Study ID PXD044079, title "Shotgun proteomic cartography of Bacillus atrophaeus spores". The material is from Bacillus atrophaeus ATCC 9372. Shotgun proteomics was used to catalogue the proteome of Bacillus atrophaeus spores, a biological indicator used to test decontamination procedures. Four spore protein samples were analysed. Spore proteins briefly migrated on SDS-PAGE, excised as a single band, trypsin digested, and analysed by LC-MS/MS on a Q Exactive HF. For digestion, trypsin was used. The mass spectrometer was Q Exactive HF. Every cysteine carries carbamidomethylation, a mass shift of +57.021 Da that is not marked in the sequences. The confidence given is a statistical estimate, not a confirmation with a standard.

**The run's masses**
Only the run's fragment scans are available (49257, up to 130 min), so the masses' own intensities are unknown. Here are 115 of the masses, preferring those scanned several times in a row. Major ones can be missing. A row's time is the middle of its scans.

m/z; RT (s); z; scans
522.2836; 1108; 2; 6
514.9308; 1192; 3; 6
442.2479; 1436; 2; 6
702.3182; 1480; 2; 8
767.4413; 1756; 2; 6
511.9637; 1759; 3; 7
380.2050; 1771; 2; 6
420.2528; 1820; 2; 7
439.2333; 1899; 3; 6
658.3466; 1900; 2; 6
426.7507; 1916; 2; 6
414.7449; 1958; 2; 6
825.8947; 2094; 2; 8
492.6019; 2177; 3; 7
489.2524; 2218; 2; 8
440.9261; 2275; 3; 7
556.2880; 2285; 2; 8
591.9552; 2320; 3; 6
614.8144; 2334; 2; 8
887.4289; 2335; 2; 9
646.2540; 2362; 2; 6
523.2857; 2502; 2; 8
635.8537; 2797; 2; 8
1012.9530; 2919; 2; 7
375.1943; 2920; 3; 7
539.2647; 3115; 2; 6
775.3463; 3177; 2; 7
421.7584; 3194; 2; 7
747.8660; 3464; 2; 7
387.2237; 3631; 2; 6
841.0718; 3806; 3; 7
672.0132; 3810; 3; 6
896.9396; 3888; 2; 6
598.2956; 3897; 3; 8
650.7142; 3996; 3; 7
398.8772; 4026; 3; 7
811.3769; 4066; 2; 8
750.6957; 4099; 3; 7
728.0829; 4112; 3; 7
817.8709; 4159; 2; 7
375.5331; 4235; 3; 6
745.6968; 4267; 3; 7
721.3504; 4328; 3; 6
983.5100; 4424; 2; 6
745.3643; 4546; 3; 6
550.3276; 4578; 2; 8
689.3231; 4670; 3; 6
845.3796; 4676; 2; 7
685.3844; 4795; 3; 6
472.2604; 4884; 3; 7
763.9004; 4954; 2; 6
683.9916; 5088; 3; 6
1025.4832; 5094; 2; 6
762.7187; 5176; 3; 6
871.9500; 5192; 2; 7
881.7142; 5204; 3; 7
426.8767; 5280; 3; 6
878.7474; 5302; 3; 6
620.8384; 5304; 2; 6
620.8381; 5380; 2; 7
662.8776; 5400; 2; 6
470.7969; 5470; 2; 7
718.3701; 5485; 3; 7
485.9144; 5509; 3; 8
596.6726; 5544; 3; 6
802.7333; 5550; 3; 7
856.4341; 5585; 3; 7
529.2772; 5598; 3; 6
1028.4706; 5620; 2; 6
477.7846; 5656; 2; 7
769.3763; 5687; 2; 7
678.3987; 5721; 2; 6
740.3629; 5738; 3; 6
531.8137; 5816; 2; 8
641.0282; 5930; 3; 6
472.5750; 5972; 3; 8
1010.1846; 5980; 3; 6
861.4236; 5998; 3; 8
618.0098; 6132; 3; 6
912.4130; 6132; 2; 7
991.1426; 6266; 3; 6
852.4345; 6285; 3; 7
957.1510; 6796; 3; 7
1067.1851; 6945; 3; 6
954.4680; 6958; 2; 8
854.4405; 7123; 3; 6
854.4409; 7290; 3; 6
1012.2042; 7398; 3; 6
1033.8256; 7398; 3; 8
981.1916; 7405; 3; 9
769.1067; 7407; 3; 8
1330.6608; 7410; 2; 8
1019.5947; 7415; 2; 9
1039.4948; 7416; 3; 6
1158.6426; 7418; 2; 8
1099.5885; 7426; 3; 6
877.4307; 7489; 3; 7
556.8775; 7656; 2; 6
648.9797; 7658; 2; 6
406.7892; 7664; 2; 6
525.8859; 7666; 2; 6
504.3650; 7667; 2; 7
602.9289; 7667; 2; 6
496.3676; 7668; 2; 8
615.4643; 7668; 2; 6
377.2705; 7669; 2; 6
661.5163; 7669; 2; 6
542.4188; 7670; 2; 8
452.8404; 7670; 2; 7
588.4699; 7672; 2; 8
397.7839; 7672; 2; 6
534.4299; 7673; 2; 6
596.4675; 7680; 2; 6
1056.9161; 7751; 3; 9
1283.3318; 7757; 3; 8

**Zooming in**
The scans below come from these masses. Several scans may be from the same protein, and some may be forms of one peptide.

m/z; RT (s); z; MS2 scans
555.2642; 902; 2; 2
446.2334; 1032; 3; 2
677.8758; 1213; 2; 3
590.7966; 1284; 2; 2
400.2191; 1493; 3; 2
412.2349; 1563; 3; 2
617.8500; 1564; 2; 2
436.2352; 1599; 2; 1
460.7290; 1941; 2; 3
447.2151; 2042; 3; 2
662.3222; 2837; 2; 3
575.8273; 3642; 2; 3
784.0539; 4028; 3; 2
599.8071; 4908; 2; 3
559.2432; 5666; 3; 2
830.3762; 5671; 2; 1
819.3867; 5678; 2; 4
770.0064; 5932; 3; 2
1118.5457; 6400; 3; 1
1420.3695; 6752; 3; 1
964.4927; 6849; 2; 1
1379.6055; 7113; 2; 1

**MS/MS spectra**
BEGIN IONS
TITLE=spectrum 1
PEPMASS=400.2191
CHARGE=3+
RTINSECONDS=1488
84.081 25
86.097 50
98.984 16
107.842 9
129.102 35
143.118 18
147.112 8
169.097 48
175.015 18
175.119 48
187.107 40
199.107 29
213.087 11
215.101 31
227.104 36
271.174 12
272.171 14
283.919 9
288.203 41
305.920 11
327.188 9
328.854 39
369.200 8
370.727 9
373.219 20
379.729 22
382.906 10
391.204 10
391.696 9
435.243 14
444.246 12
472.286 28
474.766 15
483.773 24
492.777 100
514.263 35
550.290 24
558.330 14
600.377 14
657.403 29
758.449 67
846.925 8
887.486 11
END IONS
Fragment annotation:
* 175.119 = y(1) +R
* 272.171 = y(2) +P
* 373.219 = y(3) +T
* 472.286 = y(4) +V
* 600.377 = y(5) +K
* 657.403 = y(6) +G
* 758.449 = y(7) +T
* 379.729 = y(7)^2
* 887.486 = y(8) +E
* 444.246 = y(8)^2
* 492.777 = y(9)^2 +P
* 328.854 = y(9)^3
* 550.290 = y(10)^2 +D
* 215.101 = b(2) +VD
* 370.727 = y(7)-18^2
* 435.243 = y(8)-18^2
* 483.773 = y(9)-18^2
* 187.107 = a(2)
* 199.107 = internal TP
* 213.087 = internal DP
* 227.104 = internal PE
* 84.081 = immonium K-17
Rank 1: VDPETGKVTPR
Reliability: very high
Source protein: DNA-directed RNA polymerase subunit beta (rpoB, A0ABM5M3Q1)

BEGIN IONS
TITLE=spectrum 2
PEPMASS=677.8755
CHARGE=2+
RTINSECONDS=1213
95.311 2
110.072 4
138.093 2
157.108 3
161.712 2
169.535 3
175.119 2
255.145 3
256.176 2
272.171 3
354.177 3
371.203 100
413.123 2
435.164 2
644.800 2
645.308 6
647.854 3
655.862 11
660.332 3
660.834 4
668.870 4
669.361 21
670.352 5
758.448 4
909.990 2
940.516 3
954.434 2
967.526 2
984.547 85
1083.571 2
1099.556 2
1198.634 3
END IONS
Compared with scan 1, this peptide measures about 156.10 Da heavier. Recurring here: scan 1's y(1), y(2) and y(7). Moved by the same mass: scan 1's b(2) to 371.203 (b(3) here).
Fragment annotation:
* 175.119 = y(1) +R
* 272.171 = y(2) +P
* 758.448 = y(7)
* 984.547 = y(9) +PE
* 1099.556 = y(10) +D
* 1198.634 = y(11) +V
* 256.176 = b(2) +RV
* 371.203 = b(3) +D
* 1083.571 = b(10)
* 157.108 = y(1)-18
* 255.145 = y(2)-17
* 967.526 = y(9)-17
* 354.177 = b(3)-17
* 668.870 = p-18^2
* 669.361 = p-17^2
Rank 1: RVDPETGKVTPR
Reliability: very high
Source protein: DNA-directed RNA polymerase subunit beta (rpoB, A0ABM5M3Q1)

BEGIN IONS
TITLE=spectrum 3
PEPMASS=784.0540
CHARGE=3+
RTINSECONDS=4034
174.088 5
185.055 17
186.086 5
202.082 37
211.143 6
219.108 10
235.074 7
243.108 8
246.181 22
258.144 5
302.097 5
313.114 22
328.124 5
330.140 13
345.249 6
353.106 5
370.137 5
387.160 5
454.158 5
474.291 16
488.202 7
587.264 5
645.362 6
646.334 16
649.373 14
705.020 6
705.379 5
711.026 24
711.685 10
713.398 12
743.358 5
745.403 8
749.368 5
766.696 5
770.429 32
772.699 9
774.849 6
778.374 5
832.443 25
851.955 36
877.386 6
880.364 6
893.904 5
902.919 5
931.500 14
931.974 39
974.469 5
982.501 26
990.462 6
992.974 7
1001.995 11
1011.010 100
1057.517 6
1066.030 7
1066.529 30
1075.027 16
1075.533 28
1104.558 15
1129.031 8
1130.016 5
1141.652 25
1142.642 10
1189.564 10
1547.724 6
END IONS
Fragment annotation:
* 246.181 = y(2) +VK
* 345.249 = y(3) +V
* 474.291 = y(4) +E
* 646.334 = y(6) +GD
* 745.403 = y(7) +V
* 832.443 = y(8) +S
* 931.500 = y(9) +V
* 1141.652 = y(11) +PI
* 649.373 = y(12)^2 +R
* 713.398 = y(13)^2 +Q
* 770.429 = y(14)^2 +N
* 851.955 = y(15)^2 +Y
* 931.974 = y(16)^2 +C
* 982.501 = y(17)^2 +T
* 1011.010 = y(18)^2 +G
* 1075.027 = y(19)^2 +Q
* 202.082 = b(2) +SN
* 330.140 = b(3) +Q
* 387.160 = b(4) +G
* 488.202 = b(5) +T
* 1001.995 = y(18)-18^2
* 1066.030 = y(19)-18^2
* 1066.529 = y(19)-17^2
* 185.055 = b(2)-17
* 313.114 = b(3)-17
* 370.137 = b(4)-17
* 174.088 = a(2)
* 778.374 = p-17^3
* 186.086 = internal QG
* 211.143 = internal PI
* 243.108 = internal NQ
* 302.097 = internal GDE
* 1075.533 = y(19)^2+i
Rank 1: SNQGTCYNQRPIVSVGDEVVK
Reliability: very high
Source protein: DNA-directed RNA polymerase subunit beta (rpoB, A0ABM5M3Q1)

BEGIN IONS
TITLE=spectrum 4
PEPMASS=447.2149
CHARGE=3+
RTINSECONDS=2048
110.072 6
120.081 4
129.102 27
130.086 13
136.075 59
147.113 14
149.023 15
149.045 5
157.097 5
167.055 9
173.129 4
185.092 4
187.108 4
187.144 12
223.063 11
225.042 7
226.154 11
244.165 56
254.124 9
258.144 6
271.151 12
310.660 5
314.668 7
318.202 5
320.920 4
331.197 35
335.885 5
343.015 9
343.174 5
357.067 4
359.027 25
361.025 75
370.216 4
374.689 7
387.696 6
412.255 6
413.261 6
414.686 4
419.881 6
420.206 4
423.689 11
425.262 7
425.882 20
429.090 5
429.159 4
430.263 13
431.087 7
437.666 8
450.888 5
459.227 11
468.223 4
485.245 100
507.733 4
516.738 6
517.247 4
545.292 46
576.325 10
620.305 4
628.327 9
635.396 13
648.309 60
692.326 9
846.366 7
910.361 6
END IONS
Fragment annotation:
* 147.113 = y(1) +K
* 244.165 = y(2) +P
* 331.197 = y(3) +S
* 430.263 = y(4) +V
* 545.292 = y(5) +D
* 692.326 = y(6) +M[Oxidation]
* 271.151 = b(2) +NR
* 370.216 = b(3) +V
* 485.245 = b(4) +D
* 648.309 = b(5) +Y
* 129.102 = y(1)-18
* 130.086 = y(1)-17
* 226.154 = y(2)-18
* 157.097 = y(3)-18^2
* 412.255 = y(4)-18
* 628.327 = y(6)-64
* 254.124 = b(2)-17
* 468.223 = b(4)-17
* 846.366 = b(7)-64
* 425.882 = p-64^3
* 185.092 = internal SP
* 187.108 = internal VS
* 136.075 = immonium Y
Rank 1: NRVDYM[Oxidation]DVSPK
Reliability: very high
Source protein: DNA-directed RNA polymerase subunit beta (rpoB, A0ABM5M3Q1)

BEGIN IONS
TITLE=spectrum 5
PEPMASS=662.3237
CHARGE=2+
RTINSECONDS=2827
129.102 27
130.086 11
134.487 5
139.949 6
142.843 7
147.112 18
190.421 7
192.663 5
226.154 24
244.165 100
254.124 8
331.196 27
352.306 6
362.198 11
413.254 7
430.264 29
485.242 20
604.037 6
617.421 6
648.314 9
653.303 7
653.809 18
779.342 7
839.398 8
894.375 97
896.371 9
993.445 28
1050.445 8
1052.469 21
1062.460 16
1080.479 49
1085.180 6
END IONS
Relative to scan 4, this peptide measures about 15.99 Da lighter. Shared peaks include that scan's b(4), b(5), y(1), y(2), y(3) and y(4).
Fragment annotation:
* 147.112 = y(1) +K
* 244.165 = y(2) +P
* 331.196 = y(3) +S
* 430.264 = y(4) +V
* 839.398 = y(7) +YMD
* 485.242 = b(4)
* 648.314 = b(5) +Y
* 779.342 = b(6) +M
* 894.375 = b(7) +D
* 993.445 = b(8) +V
* 1080.479 = b(9) +S
* 129.102 = y(1)-18
* 130.086 = y(1)-17
* 226.154 = y(2)-18
* 254.124 = b(2)-17
* 1062.460 = b(9)-18
* 653.809 = p-17^2
Rank 1: NRVDYMDVSPK
Reliability: very high
Source protein: DNA-directed RNA polymerase subunit beta (rpoB, A0ABM5M3Q1)

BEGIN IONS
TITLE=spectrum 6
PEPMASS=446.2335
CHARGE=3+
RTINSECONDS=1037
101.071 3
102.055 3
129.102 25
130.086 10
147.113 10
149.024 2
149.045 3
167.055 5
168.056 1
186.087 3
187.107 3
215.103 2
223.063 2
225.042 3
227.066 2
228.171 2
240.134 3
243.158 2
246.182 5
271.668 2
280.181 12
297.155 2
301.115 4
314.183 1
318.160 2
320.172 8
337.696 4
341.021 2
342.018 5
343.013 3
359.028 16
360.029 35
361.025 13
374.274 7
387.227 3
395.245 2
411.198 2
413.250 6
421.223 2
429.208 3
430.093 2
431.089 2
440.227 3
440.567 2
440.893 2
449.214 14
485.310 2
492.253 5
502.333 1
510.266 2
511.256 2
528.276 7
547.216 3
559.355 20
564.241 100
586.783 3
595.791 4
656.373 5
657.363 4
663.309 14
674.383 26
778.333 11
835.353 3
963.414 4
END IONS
Fragment annotation:
* 147.113 = y(1) +K
* 246.182 = y(2) +V
* 374.274 = y(3) +K
* 502.333 = y(4) +Q
* 559.355 = y(5) +G
* 280.181 = y(5)^2
* 674.383 = y(6) +D
* 337.696 = y(6)^2
* 387.227 = y(7)^2 +V
* 320.172 = b(2) +RY
* 449.214 = b(3) +E
* 564.241 = b(4) +D
* 663.309 = b(5) +V
* 778.333 = b(6) +D
* 835.353 = b(7) +G
* 963.414 = b(8) +Q
* 595.791 = b(10)^2 +KV
* 129.102 = y(1)-18
* 130.086 = y(1)-17
* 228.171 = y(2)-18
* 485.310 = y(4)-17
* 243.158 = y(4)-17^2
* 271.668 = y(5)-17^2
* 656.373 = y(6)-18
* 657.363 = y(6)-17
* 547.216 = b(4)-17
* 586.783 = b(10)-18^2
* 421.223 = a(3)
* 440.227 = p-18^3
* 186.087 = internal GQ
* 187.107 = internal DV-28
* 215.103 = internal DV
* 301.115 = internal DGQ
* 314.183 = internal GQK
* 413.250 = internal GQKV
* 429.208 = internal DGQK
* 101.071 = immonium Q
* 102.055 = immonium E
Rank 1: RYEDVDGQKVK
Reliability: very high
Source protein: DNA-directed RNA polymerase subunit beta (rpoB, A0ABM5M3Q1)

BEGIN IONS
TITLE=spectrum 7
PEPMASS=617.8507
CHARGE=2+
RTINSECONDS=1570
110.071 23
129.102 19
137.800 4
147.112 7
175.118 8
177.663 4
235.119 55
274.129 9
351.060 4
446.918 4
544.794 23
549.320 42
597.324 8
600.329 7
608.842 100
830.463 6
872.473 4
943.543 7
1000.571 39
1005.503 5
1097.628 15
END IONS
Fragment annotation:
* 147.112 = y(1) +K
* 830.463 = y(7)
* 943.543 = y(8) +I
* 1000.571 = y(9) +G
* 1097.628 = y(10) +P
* 549.320 = y(10)^2
* 235.119 = b(2) +HP
* 544.794 = b(10)^2
* 129.102 = y(1)-18
* 274.129 = b(3)-18
* 608.842 = p-18^2
* 110.071 = immonium H
Rank 1: HPGIVERVEAK
Reliability: very high
Source protein: DNA-directed RNA polymerase subunit beta (rpoB, A0ABM5M3Q1)

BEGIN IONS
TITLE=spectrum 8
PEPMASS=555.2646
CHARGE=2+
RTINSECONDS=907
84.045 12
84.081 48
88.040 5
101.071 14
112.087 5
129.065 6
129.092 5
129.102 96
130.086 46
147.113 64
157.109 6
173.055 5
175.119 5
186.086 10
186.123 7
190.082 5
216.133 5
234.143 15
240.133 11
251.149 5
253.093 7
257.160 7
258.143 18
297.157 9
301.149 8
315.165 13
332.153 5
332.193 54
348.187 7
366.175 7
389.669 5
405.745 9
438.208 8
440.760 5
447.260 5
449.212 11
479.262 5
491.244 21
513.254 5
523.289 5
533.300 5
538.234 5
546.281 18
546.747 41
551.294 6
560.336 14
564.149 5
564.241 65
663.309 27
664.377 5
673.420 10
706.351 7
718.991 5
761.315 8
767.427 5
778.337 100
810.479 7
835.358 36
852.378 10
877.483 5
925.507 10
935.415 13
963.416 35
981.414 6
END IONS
Compared with scan 6, this peptide measures about 227.16 Da lighter. The peaks in common include that scan's b(3), b(4), b(5), b(6), b(7), b(8) and y(1). Moved by the same mass: scan 6's y(5) to 332.193 (y(3) here).
Fragment annotation:
* 147.113 = y(1) +K
* 332.193 = y(3) +GQ
* 449.212 = b(3) +RYE
* 564.241 = b(4) +D
* 663.309 = b(5) +V
* 332.153 = b(5)^2
* 778.337 = b(6) +D
* 389.669 = b(6)^2
* 835.358 = b(7) +G
* 963.416 = b(8) +Q
* 129.102 = y(1)-18
* 130.086 = y(1)-17
* 257.160 = y(2)-18
* 258.143 = y(2)-17
* 315.165 = y(3)-17
* 935.415 = y(8)-18
* 761.315 = b(6)-17
* 546.747 = p-17^2
* 173.055 = internal DG
* 186.086 = internal GQ
* 84.045 = immonium E-18
* 84.081 = immonium K-17
* 88.040 = immonium D
* 101.071 = immonium Q
* 112.087 = immonium R-17
Rank 1: RYEDVDGQK
Reliability: very high
Source protein: DNA-directed RNA polymerase subunit beta (rpoB, A0ABM5M3Q1)
Probable co-eluting peptide: GKDHLIVNSK, 2+, precursor 555.82. Ions: b(2) 186.123, y(2) 234.143, b(3) 301.149, y(3) 348.187, b(4) 438.208, b(5) 551.294, y(5) 560.336, b(6) 664.377, y(6) 673.420, y(7) 810.479, b(8) 877.483, y(8) 925.507

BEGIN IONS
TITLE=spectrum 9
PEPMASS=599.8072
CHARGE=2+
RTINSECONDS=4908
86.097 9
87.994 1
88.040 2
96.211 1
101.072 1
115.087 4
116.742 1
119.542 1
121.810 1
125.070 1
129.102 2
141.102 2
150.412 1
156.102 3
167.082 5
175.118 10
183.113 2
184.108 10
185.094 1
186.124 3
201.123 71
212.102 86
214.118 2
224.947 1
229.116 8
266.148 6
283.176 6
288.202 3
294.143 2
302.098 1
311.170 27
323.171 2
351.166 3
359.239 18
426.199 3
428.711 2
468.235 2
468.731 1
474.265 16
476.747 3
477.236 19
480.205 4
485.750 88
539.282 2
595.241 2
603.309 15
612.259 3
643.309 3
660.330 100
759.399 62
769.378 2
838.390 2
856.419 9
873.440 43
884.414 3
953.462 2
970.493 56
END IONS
Fragment annotation:
* 175.118 = y(1) +R
* 288.202 = y(2) +L
* 359.239 = y(3) +A
* 474.265 = y(4) +D
* 603.309 = y(5) +E
* 660.330 = y(6) +G
* 759.399 = y(7) +V
* 873.440 = y(8) +N
* 970.493 = y(9) +P
* 485.750 = y(9)^2
* 229.116 = b(2) +DI
* 539.282 = b(5) +PNV
* 643.309 = y(6)-17
* 856.419 = y(8)-17
* 428.711 = y(8)-17^2
* 953.462 = y(9)-17
* 476.747 = y(9)-18^2
* 477.236 = y(9)-17^2
* 88.040 = a(1)
* 201.123 = a(2)
* 184.108 = internal PN-28
* 186.124 = internal NV-28
* 212.102 = internal PN
* 214.118 = internal NV
* 302.098 = internal GED
* 311.170 = internal PNV
* 612.259 = internal PNVGED
* 86.097 = immonium L/I
Rank 1: DIPNVGEDALR
Reliability: very high
Source protein: DNA-directed RNA polymerase subunit beta (rpoB, A0ABM5M3Q1)

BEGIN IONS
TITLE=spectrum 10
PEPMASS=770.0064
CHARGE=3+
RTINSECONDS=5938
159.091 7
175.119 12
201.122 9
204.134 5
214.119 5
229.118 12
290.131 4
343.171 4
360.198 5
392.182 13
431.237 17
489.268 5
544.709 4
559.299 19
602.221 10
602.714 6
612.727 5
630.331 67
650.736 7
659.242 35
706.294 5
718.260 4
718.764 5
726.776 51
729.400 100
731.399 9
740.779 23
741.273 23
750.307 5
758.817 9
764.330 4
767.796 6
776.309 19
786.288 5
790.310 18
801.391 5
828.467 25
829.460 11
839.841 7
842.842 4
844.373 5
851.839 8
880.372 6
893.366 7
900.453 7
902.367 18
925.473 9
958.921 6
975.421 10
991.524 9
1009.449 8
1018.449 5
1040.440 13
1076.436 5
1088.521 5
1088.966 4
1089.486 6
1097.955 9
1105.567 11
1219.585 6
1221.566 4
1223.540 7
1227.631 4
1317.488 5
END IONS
Fragment annotation:
* 175.119 = y(1) +R
* 360.198 = y(3) +NA
* 431.237 = y(4) +A
* 559.299 = y(5) +Q
* 630.331 = y(6) +A
* 729.400 = y(7) +V
* 828.467 = y(8) +V
* 991.524 = y(9) +Y
* 1105.567 = y(10) +N
* 758.817 = y(13)^2 +E[Cation:Ca]ED
* 851.839 = y(15)^2 +AD
* 902.367 = y(16)^2 +T
* 958.921 = y(17)^2 +L
* 1040.440 = y(18)^2 +Y
* 1097.955 = y(19)^2 +D
* 229.118 = b(2) +ID
* 392.182 = b(3) +Y
* 1317.488 = b(11)
* 343.171 = y(3)-17
* 750.307 = y(13)-17^2
* 842.842 = y(15)-18^2
* 893.366 = y(16)-18^2
* 1088.966 = y(19)-18^2
* 201.122 = a(2)
* 764.330 = p-17^3
Rank 1: IDYLTADEEDNYVVAQANAR with a calcium ion in place of two protons (+37.947 Da) (unlocalised)
Reliability: high
Source protein: DNA-directed RNA polymerase subunit beta (rpoB, A0ABM5M3Q1)

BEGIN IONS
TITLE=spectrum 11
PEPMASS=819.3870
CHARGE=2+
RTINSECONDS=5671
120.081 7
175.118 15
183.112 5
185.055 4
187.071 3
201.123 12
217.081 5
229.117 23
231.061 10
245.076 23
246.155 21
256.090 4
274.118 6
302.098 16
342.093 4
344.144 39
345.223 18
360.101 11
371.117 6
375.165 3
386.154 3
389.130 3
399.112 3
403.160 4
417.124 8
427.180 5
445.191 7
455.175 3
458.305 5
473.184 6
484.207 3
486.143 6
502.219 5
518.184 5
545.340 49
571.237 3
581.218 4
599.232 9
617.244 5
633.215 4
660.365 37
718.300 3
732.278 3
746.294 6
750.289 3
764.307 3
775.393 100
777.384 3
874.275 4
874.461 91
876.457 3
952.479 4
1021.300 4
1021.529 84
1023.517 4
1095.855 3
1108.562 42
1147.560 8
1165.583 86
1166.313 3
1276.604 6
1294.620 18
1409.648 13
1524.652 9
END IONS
Fragment annotation:
* 175.118 = y(1) +R
* 246.155 = y(2) +A
* 345.223 = y(3) +V
* 458.305 = y(4) +I
* 545.340 = y(5) +S
* 660.365 = y(6) +D
* 775.393 = y(7) +D
* 874.461 = y(8) +V
* 1021.529 = y(9) +F
* 1108.562 = y(10) +S
* 1165.583 = y(11) +G
* 1294.620 = y(12) +E
* 1409.648 = y(13) +D
* 229.117 = b(2) +LD
* 344.144 = b(3) +D
* 473.184 = b(4) +E
* 617.244 = b(6) +GS
* 764.307 = b(7) +F
* 1147.560 = y(11)-18
* 1276.604 = y(12)-18
* 455.175 = b(4)-18
* 599.232 = b(6)-18
* 746.294 = b(7)-18
* 201.123 = a(2)
* 445.191 = a(4)
* 187.071 = internal EG
* 217.081 = internal DE-28
* 231.061 = internal DD
* 245.076 = internal DE
* 302.098 = internal DEG
* 342.093 = internal DDE-18
* 360.101 = internal DDE
* 389.130 = internal DEGS
* 417.124 = internal DDEG
* 120.081 = immonium F
Rank 1: LDDEGSFVDDSIVAR
Reliability: very high
Source protein: DNA-directed RNA polymerase subunit beta (rpoB, A0ABM5M3Q1)

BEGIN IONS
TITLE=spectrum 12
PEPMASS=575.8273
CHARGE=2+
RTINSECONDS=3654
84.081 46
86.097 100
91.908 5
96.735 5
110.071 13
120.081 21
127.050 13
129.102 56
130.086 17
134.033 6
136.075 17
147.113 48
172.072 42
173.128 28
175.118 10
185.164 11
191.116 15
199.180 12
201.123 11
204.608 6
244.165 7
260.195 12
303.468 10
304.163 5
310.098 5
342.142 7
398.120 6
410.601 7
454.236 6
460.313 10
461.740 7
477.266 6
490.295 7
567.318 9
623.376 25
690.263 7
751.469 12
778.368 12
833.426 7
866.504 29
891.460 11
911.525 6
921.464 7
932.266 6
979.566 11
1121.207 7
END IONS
Fragment annotation:
* 147.113 = y(1) +K
* 260.195 = y(2) +L
* 460.313 = y(4) +SL
* 623.376 = y(5) +Y
* 751.469 = y(6) +K
* 866.504 = y(7) +D
* 979.566 = y(8) +L
* 490.295 = y(8)^2
* 172.072 = b(2) +GN
* 778.368 = b(7)
* 891.460 = b(8) +L
* 129.102 = y(1)-18
* 130.086 = y(1)-17
* 567.318 = p-17^2
* 173.128 = internal SL-28
* 201.123 = internal SL
* 84.081 = immonium K-17
* 86.097 = immonium L/I
* 136.075 = immonium Y
Rank 1: GNLDKYSLLK
Reliability: very high
Source protein: DNA-directed RNA polymerase subunit beta (rpoB, A0ABM5M3Q1)

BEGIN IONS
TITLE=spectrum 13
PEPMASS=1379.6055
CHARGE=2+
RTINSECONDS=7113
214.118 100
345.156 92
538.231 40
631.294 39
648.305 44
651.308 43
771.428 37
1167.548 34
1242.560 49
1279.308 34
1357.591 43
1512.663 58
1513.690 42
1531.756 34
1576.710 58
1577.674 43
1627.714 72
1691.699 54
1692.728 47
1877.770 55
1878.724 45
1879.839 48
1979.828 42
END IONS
Fragment annotation:
* 538.231 = y(4)
* 651.308 = y(5) +I
* 1242.560 = y(10)
* 1357.591 = y(11) +N[Deamidated]
* 1577.674 = y(13) +GY
* 1692.728 = y(14) +D
* 1979.828 = y(16) +TW
* 214.118 = b(2) +NV
* 345.156 = b(3) +M
* 648.305 = b(6) +VGF
* 631.294 = b(6)-17
Rank 1: NVMVGFMTWDGYN[Deamidated]YEDAIIM[Oxidation]SER
Reliability: low
Competing matches: NVMVGFMTWDGYNYEDAIIM[Oxidation]SER at M+1 (low)
A deamidated peptide is hard to tell from a heavier isotope of the unmodified one.
Source protein: DNA-directed RNA polymerase subunit beta (rpoB, A0ABM5M3Q1)

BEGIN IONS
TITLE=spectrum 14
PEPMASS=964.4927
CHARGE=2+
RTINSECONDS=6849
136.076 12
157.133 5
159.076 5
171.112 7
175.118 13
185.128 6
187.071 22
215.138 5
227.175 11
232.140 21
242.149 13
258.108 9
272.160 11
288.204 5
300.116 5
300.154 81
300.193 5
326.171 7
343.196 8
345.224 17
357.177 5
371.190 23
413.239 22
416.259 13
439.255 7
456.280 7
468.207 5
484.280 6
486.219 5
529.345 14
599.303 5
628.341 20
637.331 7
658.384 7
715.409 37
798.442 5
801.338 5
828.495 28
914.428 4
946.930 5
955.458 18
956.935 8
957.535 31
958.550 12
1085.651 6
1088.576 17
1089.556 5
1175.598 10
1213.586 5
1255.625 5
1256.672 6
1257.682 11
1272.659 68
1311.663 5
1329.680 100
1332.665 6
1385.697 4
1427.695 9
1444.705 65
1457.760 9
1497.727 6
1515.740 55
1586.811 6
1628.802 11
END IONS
Fragment annotation:
* 175.118 = y(1) +R
* 232.140 = y(2) +G
* 345.224 = y(3) +L
* 416.259 = y(4) +A
* 529.345 = y(5) +L
* 658.384 = y(6) +E
* 715.409 = y(7) +G
* 828.495 = y(8) +L
* 957.535 = y(9) +E
* 1088.576 = y(10) +M
* 1175.598 = y(11) +S
* 1272.659 = y(12) +P
* 1329.680 = y(13) +G
* 1444.705 = y(14) +D
* 1515.740 = y(15) +A
* 187.071 = b(2) +GE
* 300.154 = b(3) +I
* 413.239 = b(4) +L
* 484.280 = b(5) +A
* 599.303 = b(6) +D
* 1213.586 = b(12)
* 1255.625 = y(12)-17
* 1311.663 = y(13)-18
* 1497.727 = y(15)-18
* 159.076 = a(2)
* 272.160 = a(3)
* 456.280 = a(5)
* 157.133 = internal LA-28
* 171.112 = internal LG
* 185.128 = internal LA
* 227.175 = internal IL
* 242.149 = internal ALG
* 357.177 = internal LADG
* 371.190 = internal GELA
Rank 1: GEILADGPSMELGELALGR
Reliability: very high
Source protein: DNA-directed RNA polymerase subunit beta (rpoB, A0ABM5M3Q1)

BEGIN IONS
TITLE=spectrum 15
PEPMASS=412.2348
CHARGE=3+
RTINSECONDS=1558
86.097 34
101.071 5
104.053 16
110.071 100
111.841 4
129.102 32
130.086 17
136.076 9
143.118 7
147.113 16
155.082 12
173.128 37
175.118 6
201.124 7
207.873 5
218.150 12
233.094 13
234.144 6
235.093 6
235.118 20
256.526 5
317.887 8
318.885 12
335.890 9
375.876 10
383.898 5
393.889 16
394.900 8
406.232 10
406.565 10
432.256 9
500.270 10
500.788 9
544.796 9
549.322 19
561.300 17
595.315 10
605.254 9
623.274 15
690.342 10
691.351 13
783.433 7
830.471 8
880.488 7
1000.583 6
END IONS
The same neutral mass as scan 7, at another charge and at about the same time. Recurring here: scan 7's b(2), b(10)^2, y(1), y(7), y(9) and y(10)^2.
Fragment annotation:
* 147.113 = y(1) +K
* 218.150 = y(2) +A
* 830.471 = y(7)
* 1000.583 = y(9) +GI
* 500.788 = y(9)^2
* 549.322 = y(10)^2 +P
* 235.118 = b(2) +HP
* 544.796 = b(10)^2
* 129.102 = y(1)-18
* 130.086 = y(1)-17
* 201.124 = y(2)-17
* 500.270 = b(9)-18^2
* 406.232 = p-18^3
* 406.565 = p-17^3
* 155.082 = internal PG
* 86.097 = immonium L/I
* 110.071 = immonium H
Rank 1: HPGIVERVEAK
Reliability: very high
Source protein: DNA-directed RNA polymerase subunit beta (rpoB, A0ABM5M3Q1)

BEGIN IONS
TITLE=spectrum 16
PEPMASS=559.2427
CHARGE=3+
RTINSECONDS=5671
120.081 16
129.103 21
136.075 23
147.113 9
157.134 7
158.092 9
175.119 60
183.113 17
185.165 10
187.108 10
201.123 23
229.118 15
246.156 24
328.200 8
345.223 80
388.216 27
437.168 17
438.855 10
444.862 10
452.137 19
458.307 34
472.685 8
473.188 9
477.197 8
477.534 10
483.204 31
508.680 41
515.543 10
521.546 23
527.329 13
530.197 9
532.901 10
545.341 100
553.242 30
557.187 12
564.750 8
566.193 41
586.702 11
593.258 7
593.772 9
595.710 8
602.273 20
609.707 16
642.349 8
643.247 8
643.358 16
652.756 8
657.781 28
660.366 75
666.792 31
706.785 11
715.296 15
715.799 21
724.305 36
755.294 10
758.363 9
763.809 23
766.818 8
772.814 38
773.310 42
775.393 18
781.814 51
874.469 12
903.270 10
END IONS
Fragment annotation: nothing assigned
Rank 1: no peptide assigned

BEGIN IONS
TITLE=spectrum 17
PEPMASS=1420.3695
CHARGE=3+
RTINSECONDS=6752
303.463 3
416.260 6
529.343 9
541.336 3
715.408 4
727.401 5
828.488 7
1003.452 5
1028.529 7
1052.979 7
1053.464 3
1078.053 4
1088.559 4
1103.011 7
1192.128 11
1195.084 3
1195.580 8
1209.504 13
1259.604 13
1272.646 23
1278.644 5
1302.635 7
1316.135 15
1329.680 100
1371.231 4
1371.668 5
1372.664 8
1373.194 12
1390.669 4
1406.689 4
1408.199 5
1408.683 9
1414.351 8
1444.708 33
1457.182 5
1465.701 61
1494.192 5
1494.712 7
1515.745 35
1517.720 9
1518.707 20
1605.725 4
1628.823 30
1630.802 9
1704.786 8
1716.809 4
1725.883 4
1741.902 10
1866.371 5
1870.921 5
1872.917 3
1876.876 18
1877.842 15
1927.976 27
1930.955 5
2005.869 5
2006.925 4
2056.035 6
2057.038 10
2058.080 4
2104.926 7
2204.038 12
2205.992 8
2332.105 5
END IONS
Compared with scan 14, the neutral mass is about 2331.12 Da heavier. Recurring here: scan 14's y(5), y(7), y(8), y(10), y(12), y(13), y(14) and y(15).
Fragment annotation:
* 416.260 = y(4)
* 529.343 = y(5) +L
* 715.408 = y(7) +GE
* 828.488 = y(8) +L
* 1088.559 = y(10) +ME
* 1272.646 = y(12) +PS
* 1329.680 = y(13) +G
* 1444.708 = y(14) +D
* 1515.745 = y(15) +A
* 1628.823 = y(16) +L
* 1741.902 = y(17) +I
* 1870.921 = y(18) +E
* 1927.976 = y(19) +G
* 2056.035 = y(20) +K
* 1028.529 = y(20)^2
* 1192.128 = y(23)^2 +EVV
* 1371.231 = y(27)^2
* 1209.504 = b(10)
* 1518.707 = b(13) +PIV
* 1605.725 = b(14) +S
* 1704.786 = b(15) +V
* 1876.876 = b(17) +GD
* 2005.869 = b(18) +E
* 1003.452 = b(18)^2
* 1052.979 = b(19)^2 +V
* 2204.038 = b(20) +V
* 2332.105 = b(21) +K
* 1195.084 = b(22)^2 +G
* 1259.604 = b(23)^2 +E
* 1316.135 = b(24)^2 +I
* 1372.664 = b(25)^2 +L
* 1408.199 = b(26)^2 +A
* 1465.701 = b(27)^2 +D
* 1457.182 = b(27)-17^2
* 1414.351 = p-18^3
* 1195.580 = b(22)^2+i
* 2057.038 = y(20)+i
Rank 1: SNQGTCYNQRPIVSVGDEVVKGEILADGPSMELGELALGR
Reliability: very high
Source protein: DNA-directed RNA polymerase subunit beta (rpoB, A0ABM5M3Q1)

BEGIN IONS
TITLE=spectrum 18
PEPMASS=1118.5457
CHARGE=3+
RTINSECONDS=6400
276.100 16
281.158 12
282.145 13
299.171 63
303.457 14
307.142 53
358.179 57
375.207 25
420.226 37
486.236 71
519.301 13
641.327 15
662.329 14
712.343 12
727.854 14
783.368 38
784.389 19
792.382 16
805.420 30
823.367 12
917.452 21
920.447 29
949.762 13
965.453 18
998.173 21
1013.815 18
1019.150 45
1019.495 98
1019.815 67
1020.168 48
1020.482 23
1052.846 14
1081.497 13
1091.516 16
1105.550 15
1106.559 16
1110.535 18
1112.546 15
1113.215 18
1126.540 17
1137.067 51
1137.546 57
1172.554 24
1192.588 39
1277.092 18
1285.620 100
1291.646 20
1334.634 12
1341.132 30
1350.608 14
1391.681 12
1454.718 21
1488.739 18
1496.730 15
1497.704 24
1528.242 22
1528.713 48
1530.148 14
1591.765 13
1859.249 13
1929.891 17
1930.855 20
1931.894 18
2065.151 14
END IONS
Fragment annotation:
* 307.142 = y(2) +CK
* 420.226 = y(3) +I
* 519.301 = y(4) +V
* 805.420 = y(8)
* 920.447 = y(9) +D
* 1105.550 = y(11) +GK
* 1192.588 = y(12) +S
* 1291.646 = y(13) +V
* 1454.718 = y(14) +Y
* 727.854 = y(14)^2
* 792.382 = y(15)^2 +E
* 1929.891 = y(19)
* 965.453 = y(19)^2
* 1137.067 = y(22)^2 +PFV
* 1172.554 = y(23)^2 +A
* 1285.620 = y(25)^2 +PE
* 1528.242 = y(29)^2
* 1019.150 = y(29)^3
* 299.171 = b(3) +QAV
* 784.389 = b(7)
* 783.368 = y(15)-18^2
* 1277.092 = y(25)-17^2
* 1341.132 = y(26)-17^2
* 281.158 = b(3)-18
* 282.145 = b(3)-17
* 1112.546 = p-18^3
* 358.179 = internal PLM[Oxidation]
* 486.236 = internal PLM[Oxidation]Q
* 641.327 = internal PEAPFV
* 1106.559 = y(11)+i
Rank 1: QAVPLM[Oxidation]QPEAPFVGTGMEYVSGKDSGAAVICK
Reliability: high
Source protein: DNA-directed RNA polymerase subunit beta (rpoB, A0ABM5M3Q1)

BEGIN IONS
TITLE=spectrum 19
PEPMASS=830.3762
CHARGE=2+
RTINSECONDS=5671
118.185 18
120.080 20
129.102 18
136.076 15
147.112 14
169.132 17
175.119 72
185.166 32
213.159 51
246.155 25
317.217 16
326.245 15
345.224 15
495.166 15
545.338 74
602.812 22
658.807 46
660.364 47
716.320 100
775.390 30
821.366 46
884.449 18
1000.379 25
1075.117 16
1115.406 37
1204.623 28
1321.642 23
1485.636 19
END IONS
Fragment annotation: nothing assigned
Rank 1: unknown

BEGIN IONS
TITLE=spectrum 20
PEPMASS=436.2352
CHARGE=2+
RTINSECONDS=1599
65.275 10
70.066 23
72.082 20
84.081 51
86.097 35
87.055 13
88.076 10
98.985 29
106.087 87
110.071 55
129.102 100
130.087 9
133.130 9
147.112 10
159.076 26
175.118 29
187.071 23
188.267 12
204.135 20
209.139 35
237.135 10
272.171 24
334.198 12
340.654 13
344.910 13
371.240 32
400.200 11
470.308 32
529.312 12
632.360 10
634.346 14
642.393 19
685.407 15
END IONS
Fragment annotation:
* 175.118 = y(1) +R
* 272.171 = y(2) +P
* 371.240 = y(3) +V
* 470.308 = y(4) +V
* 187.071 = b(2) +GE
* 334.198 = y(6)-18^2
* 159.076 = a(2)
* 70.066 = immonium P
* 72.082 = immonium V
* 87.055 = immonium N
Rank 1: GENTVVPR
Reliability: very high
Source protein: DNA-directed RNA polymerase subunit beta (rpoB, A0ABM5M3Q1)

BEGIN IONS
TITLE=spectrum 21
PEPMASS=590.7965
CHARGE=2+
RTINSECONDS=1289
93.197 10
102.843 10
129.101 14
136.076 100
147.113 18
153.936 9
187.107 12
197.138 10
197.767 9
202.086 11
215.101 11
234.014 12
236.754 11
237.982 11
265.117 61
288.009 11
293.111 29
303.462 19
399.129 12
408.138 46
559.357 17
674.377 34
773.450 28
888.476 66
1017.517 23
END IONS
Against scan 6, the neutral mass is about 156.10 Da lighter. Recurring here: scan 6's y(1), y(5) and y(6). Shifted by that mass: scan 6's b(3) to 293.111 (b(2) here), b(4) to 408.138 (b(3) here).
Fragment annotation:
* 147.113 = y(1) +K
* 559.357 = y(5)
* 674.377 = y(6) +D
* 773.450 = y(7) +V
* 888.476 = y(8) +D
* 1017.517 = y(9) +E
* 293.111 = b(2) +YE
* 408.138 = b(3) +D
* 129.101 = y(1)-18
* 265.117 = a(2)
* 187.107 = internal DV-28
* 215.101 = internal DV
* 136.076 = immonium Y
Rank 1: YEDVDGQKVK
Reliability: very high
Source protein: DNA-directed RNA polymerase subunit beta (rpoB, A0ABM5M3Q1)

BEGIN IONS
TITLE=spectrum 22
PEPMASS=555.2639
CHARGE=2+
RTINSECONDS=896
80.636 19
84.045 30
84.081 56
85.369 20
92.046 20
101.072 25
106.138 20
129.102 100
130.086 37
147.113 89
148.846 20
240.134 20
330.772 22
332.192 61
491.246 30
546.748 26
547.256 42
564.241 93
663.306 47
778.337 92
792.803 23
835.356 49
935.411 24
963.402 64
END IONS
The same precursor as scan 8 and at about the same time. The peaks in common include that scan's b(4), b(5), b(6), b(7), b(8), y(1) and y(3).
Fragment annotation:
* 147.113 = y(1) +K
* 332.192 = y(3) +GQ
* 564.241 = b(4)
* 663.306 = b(5) +V
* 778.337 = b(6) +D
* 835.356 = b(7) +G
* 963.402 = b(8) +Q
* 129.102 = y(1)-18
* 130.086 = y(1)-17
* 935.411 = y(8)-18
* 546.748 = p-17^2
* 84.045 = immonium E-18
* 84.081 = immonium K-17
* 101.072 = immonium Q
Rank 1: RYEDVDGQK
Reliability: very high
Source protein: DNA-directed RNA polymerase subunit beta (rpoB, A0ABM5M3Q1)

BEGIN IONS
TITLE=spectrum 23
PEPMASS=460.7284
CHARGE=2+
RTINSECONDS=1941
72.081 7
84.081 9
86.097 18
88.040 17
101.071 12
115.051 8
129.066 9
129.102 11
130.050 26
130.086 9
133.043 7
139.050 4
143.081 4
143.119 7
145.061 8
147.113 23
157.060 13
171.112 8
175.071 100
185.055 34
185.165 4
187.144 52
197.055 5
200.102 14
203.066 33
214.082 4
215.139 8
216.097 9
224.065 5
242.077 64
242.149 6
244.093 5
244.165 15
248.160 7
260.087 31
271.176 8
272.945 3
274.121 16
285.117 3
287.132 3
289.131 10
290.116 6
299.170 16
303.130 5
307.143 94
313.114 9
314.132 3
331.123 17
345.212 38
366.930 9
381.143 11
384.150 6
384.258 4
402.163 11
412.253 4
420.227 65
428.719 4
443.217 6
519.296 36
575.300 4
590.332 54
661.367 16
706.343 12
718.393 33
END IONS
Relative to scan 18, the neutral mass is about 2433.17 Da lighter. The peaks in common include scan 18's y(2), y(3) and y(4).
Fragment annotation:
* 147.113 = y(1) +K
* 307.143 = y(2) +C
* 420.227 = y(3) +I
* 519.296 = y(4) +V
* 590.332 = y(5) +A
* 661.367 = y(6) +A
* 718.393 = y(7) +G
* 203.066 = b(2) +DS
* 260.087 = b(3) +G
* 331.123 = b(4) +A
* 402.163 = b(5) +A
* 129.102 = y(1)-18
* 130.086 = y(1)-17
* 289.131 = y(2)-18
* 290.116 = y(2)-17
* 185.055 = b(2)-18
* 242.077 = b(3)-18
* 313.114 = b(4)-18
* 384.150 = b(5)-18
* 88.040 = a(1)
* 175.071 = a(2)
* 303.130 = a(4)
* 101.071 = internal GA-28
* 129.066 = internal GA
* 143.081 = internal AA
* 143.119 = internal AV-28
* 145.061 = internal SG
* 171.112 = internal AV
* 200.102 = internal GAA
* 216.097 = internal SGA
* 242.149 = internal AAV
* 274.121 = internal IC
* 287.132 = internal SGAA
* 299.170 = internal GAAV
* 72.081 = immonium V
* 84.081 = immonium K-17
* 86.097 = immonium L/I
* 133.043 = immonium C(cam)
Rank 1: DSGAAVICK
Reliability: very high
Source protein: DNA-directed RNA polymerase subunit beta (rpoB, A0ABM5M3Q1)

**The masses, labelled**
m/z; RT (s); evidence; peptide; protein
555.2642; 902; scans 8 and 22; RYEDVDGQK; rpoB
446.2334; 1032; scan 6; RYEDVDGQKVK; rpoB
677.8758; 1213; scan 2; RVDPETGKVTPR; rpoB
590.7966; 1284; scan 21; YEDVDGQKVK; rpoB
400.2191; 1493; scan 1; VDPETGKVTPR; rpoB
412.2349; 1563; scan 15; HPGIVERVEAK; rpoB
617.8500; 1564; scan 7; HPGIVERVEAK; rpoB
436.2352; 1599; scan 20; GENTVVPR; rpoB
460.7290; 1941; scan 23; DSGAAVICK; rpoB
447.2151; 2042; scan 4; NRVDYM[Oxidation]DVSPK; rpoB
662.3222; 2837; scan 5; NRVDYMDVSPK; rpoB
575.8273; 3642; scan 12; GNLDKYSLLK; rpoB
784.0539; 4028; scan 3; SNQGTCYNQRPIVSVGDEVVK; rpoB
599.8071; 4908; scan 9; DIPNVGEDALR; rpoB
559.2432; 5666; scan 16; unassigned; -
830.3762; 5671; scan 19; unassigned; -
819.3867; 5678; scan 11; LDDEGSFVDDSIVAR; rpoB
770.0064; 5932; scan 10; IDYLTADEEDNYVVAQANAR + a calcium ion in place of two protons (+37.947 Da) (site open); rpoB
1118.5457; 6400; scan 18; QAVPLM[Oxidation]QPEAPFVGTGMEYVSGKDSGAAVICK; rpoB
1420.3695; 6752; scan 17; SNQGTCYNQRPIVSVGDEVVKGEILADGPSMELGELALGR; rpoB
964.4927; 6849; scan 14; GEILADGPSMELGELALGR; rpoB
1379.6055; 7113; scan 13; NVMVGFMTWDGYN[Deamidated]YEDAIIM[Oxidation]SER (uncertain); rpoB

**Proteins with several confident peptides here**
- Scans 1, 2, 3, 4, 5, 6, 7, 8, 9, 10, 11, 12, 13, 14, 15, 17, 18, 20, 21, 22 and 23: 18 peptides of DNA-directed RNA polymerase subunit beta (rpoB, A0ABM5M3Q1). These scans cover residues 549-595, 598-616, 646-688, 694-714, 718-780 and 812-822 of its 1194 residues.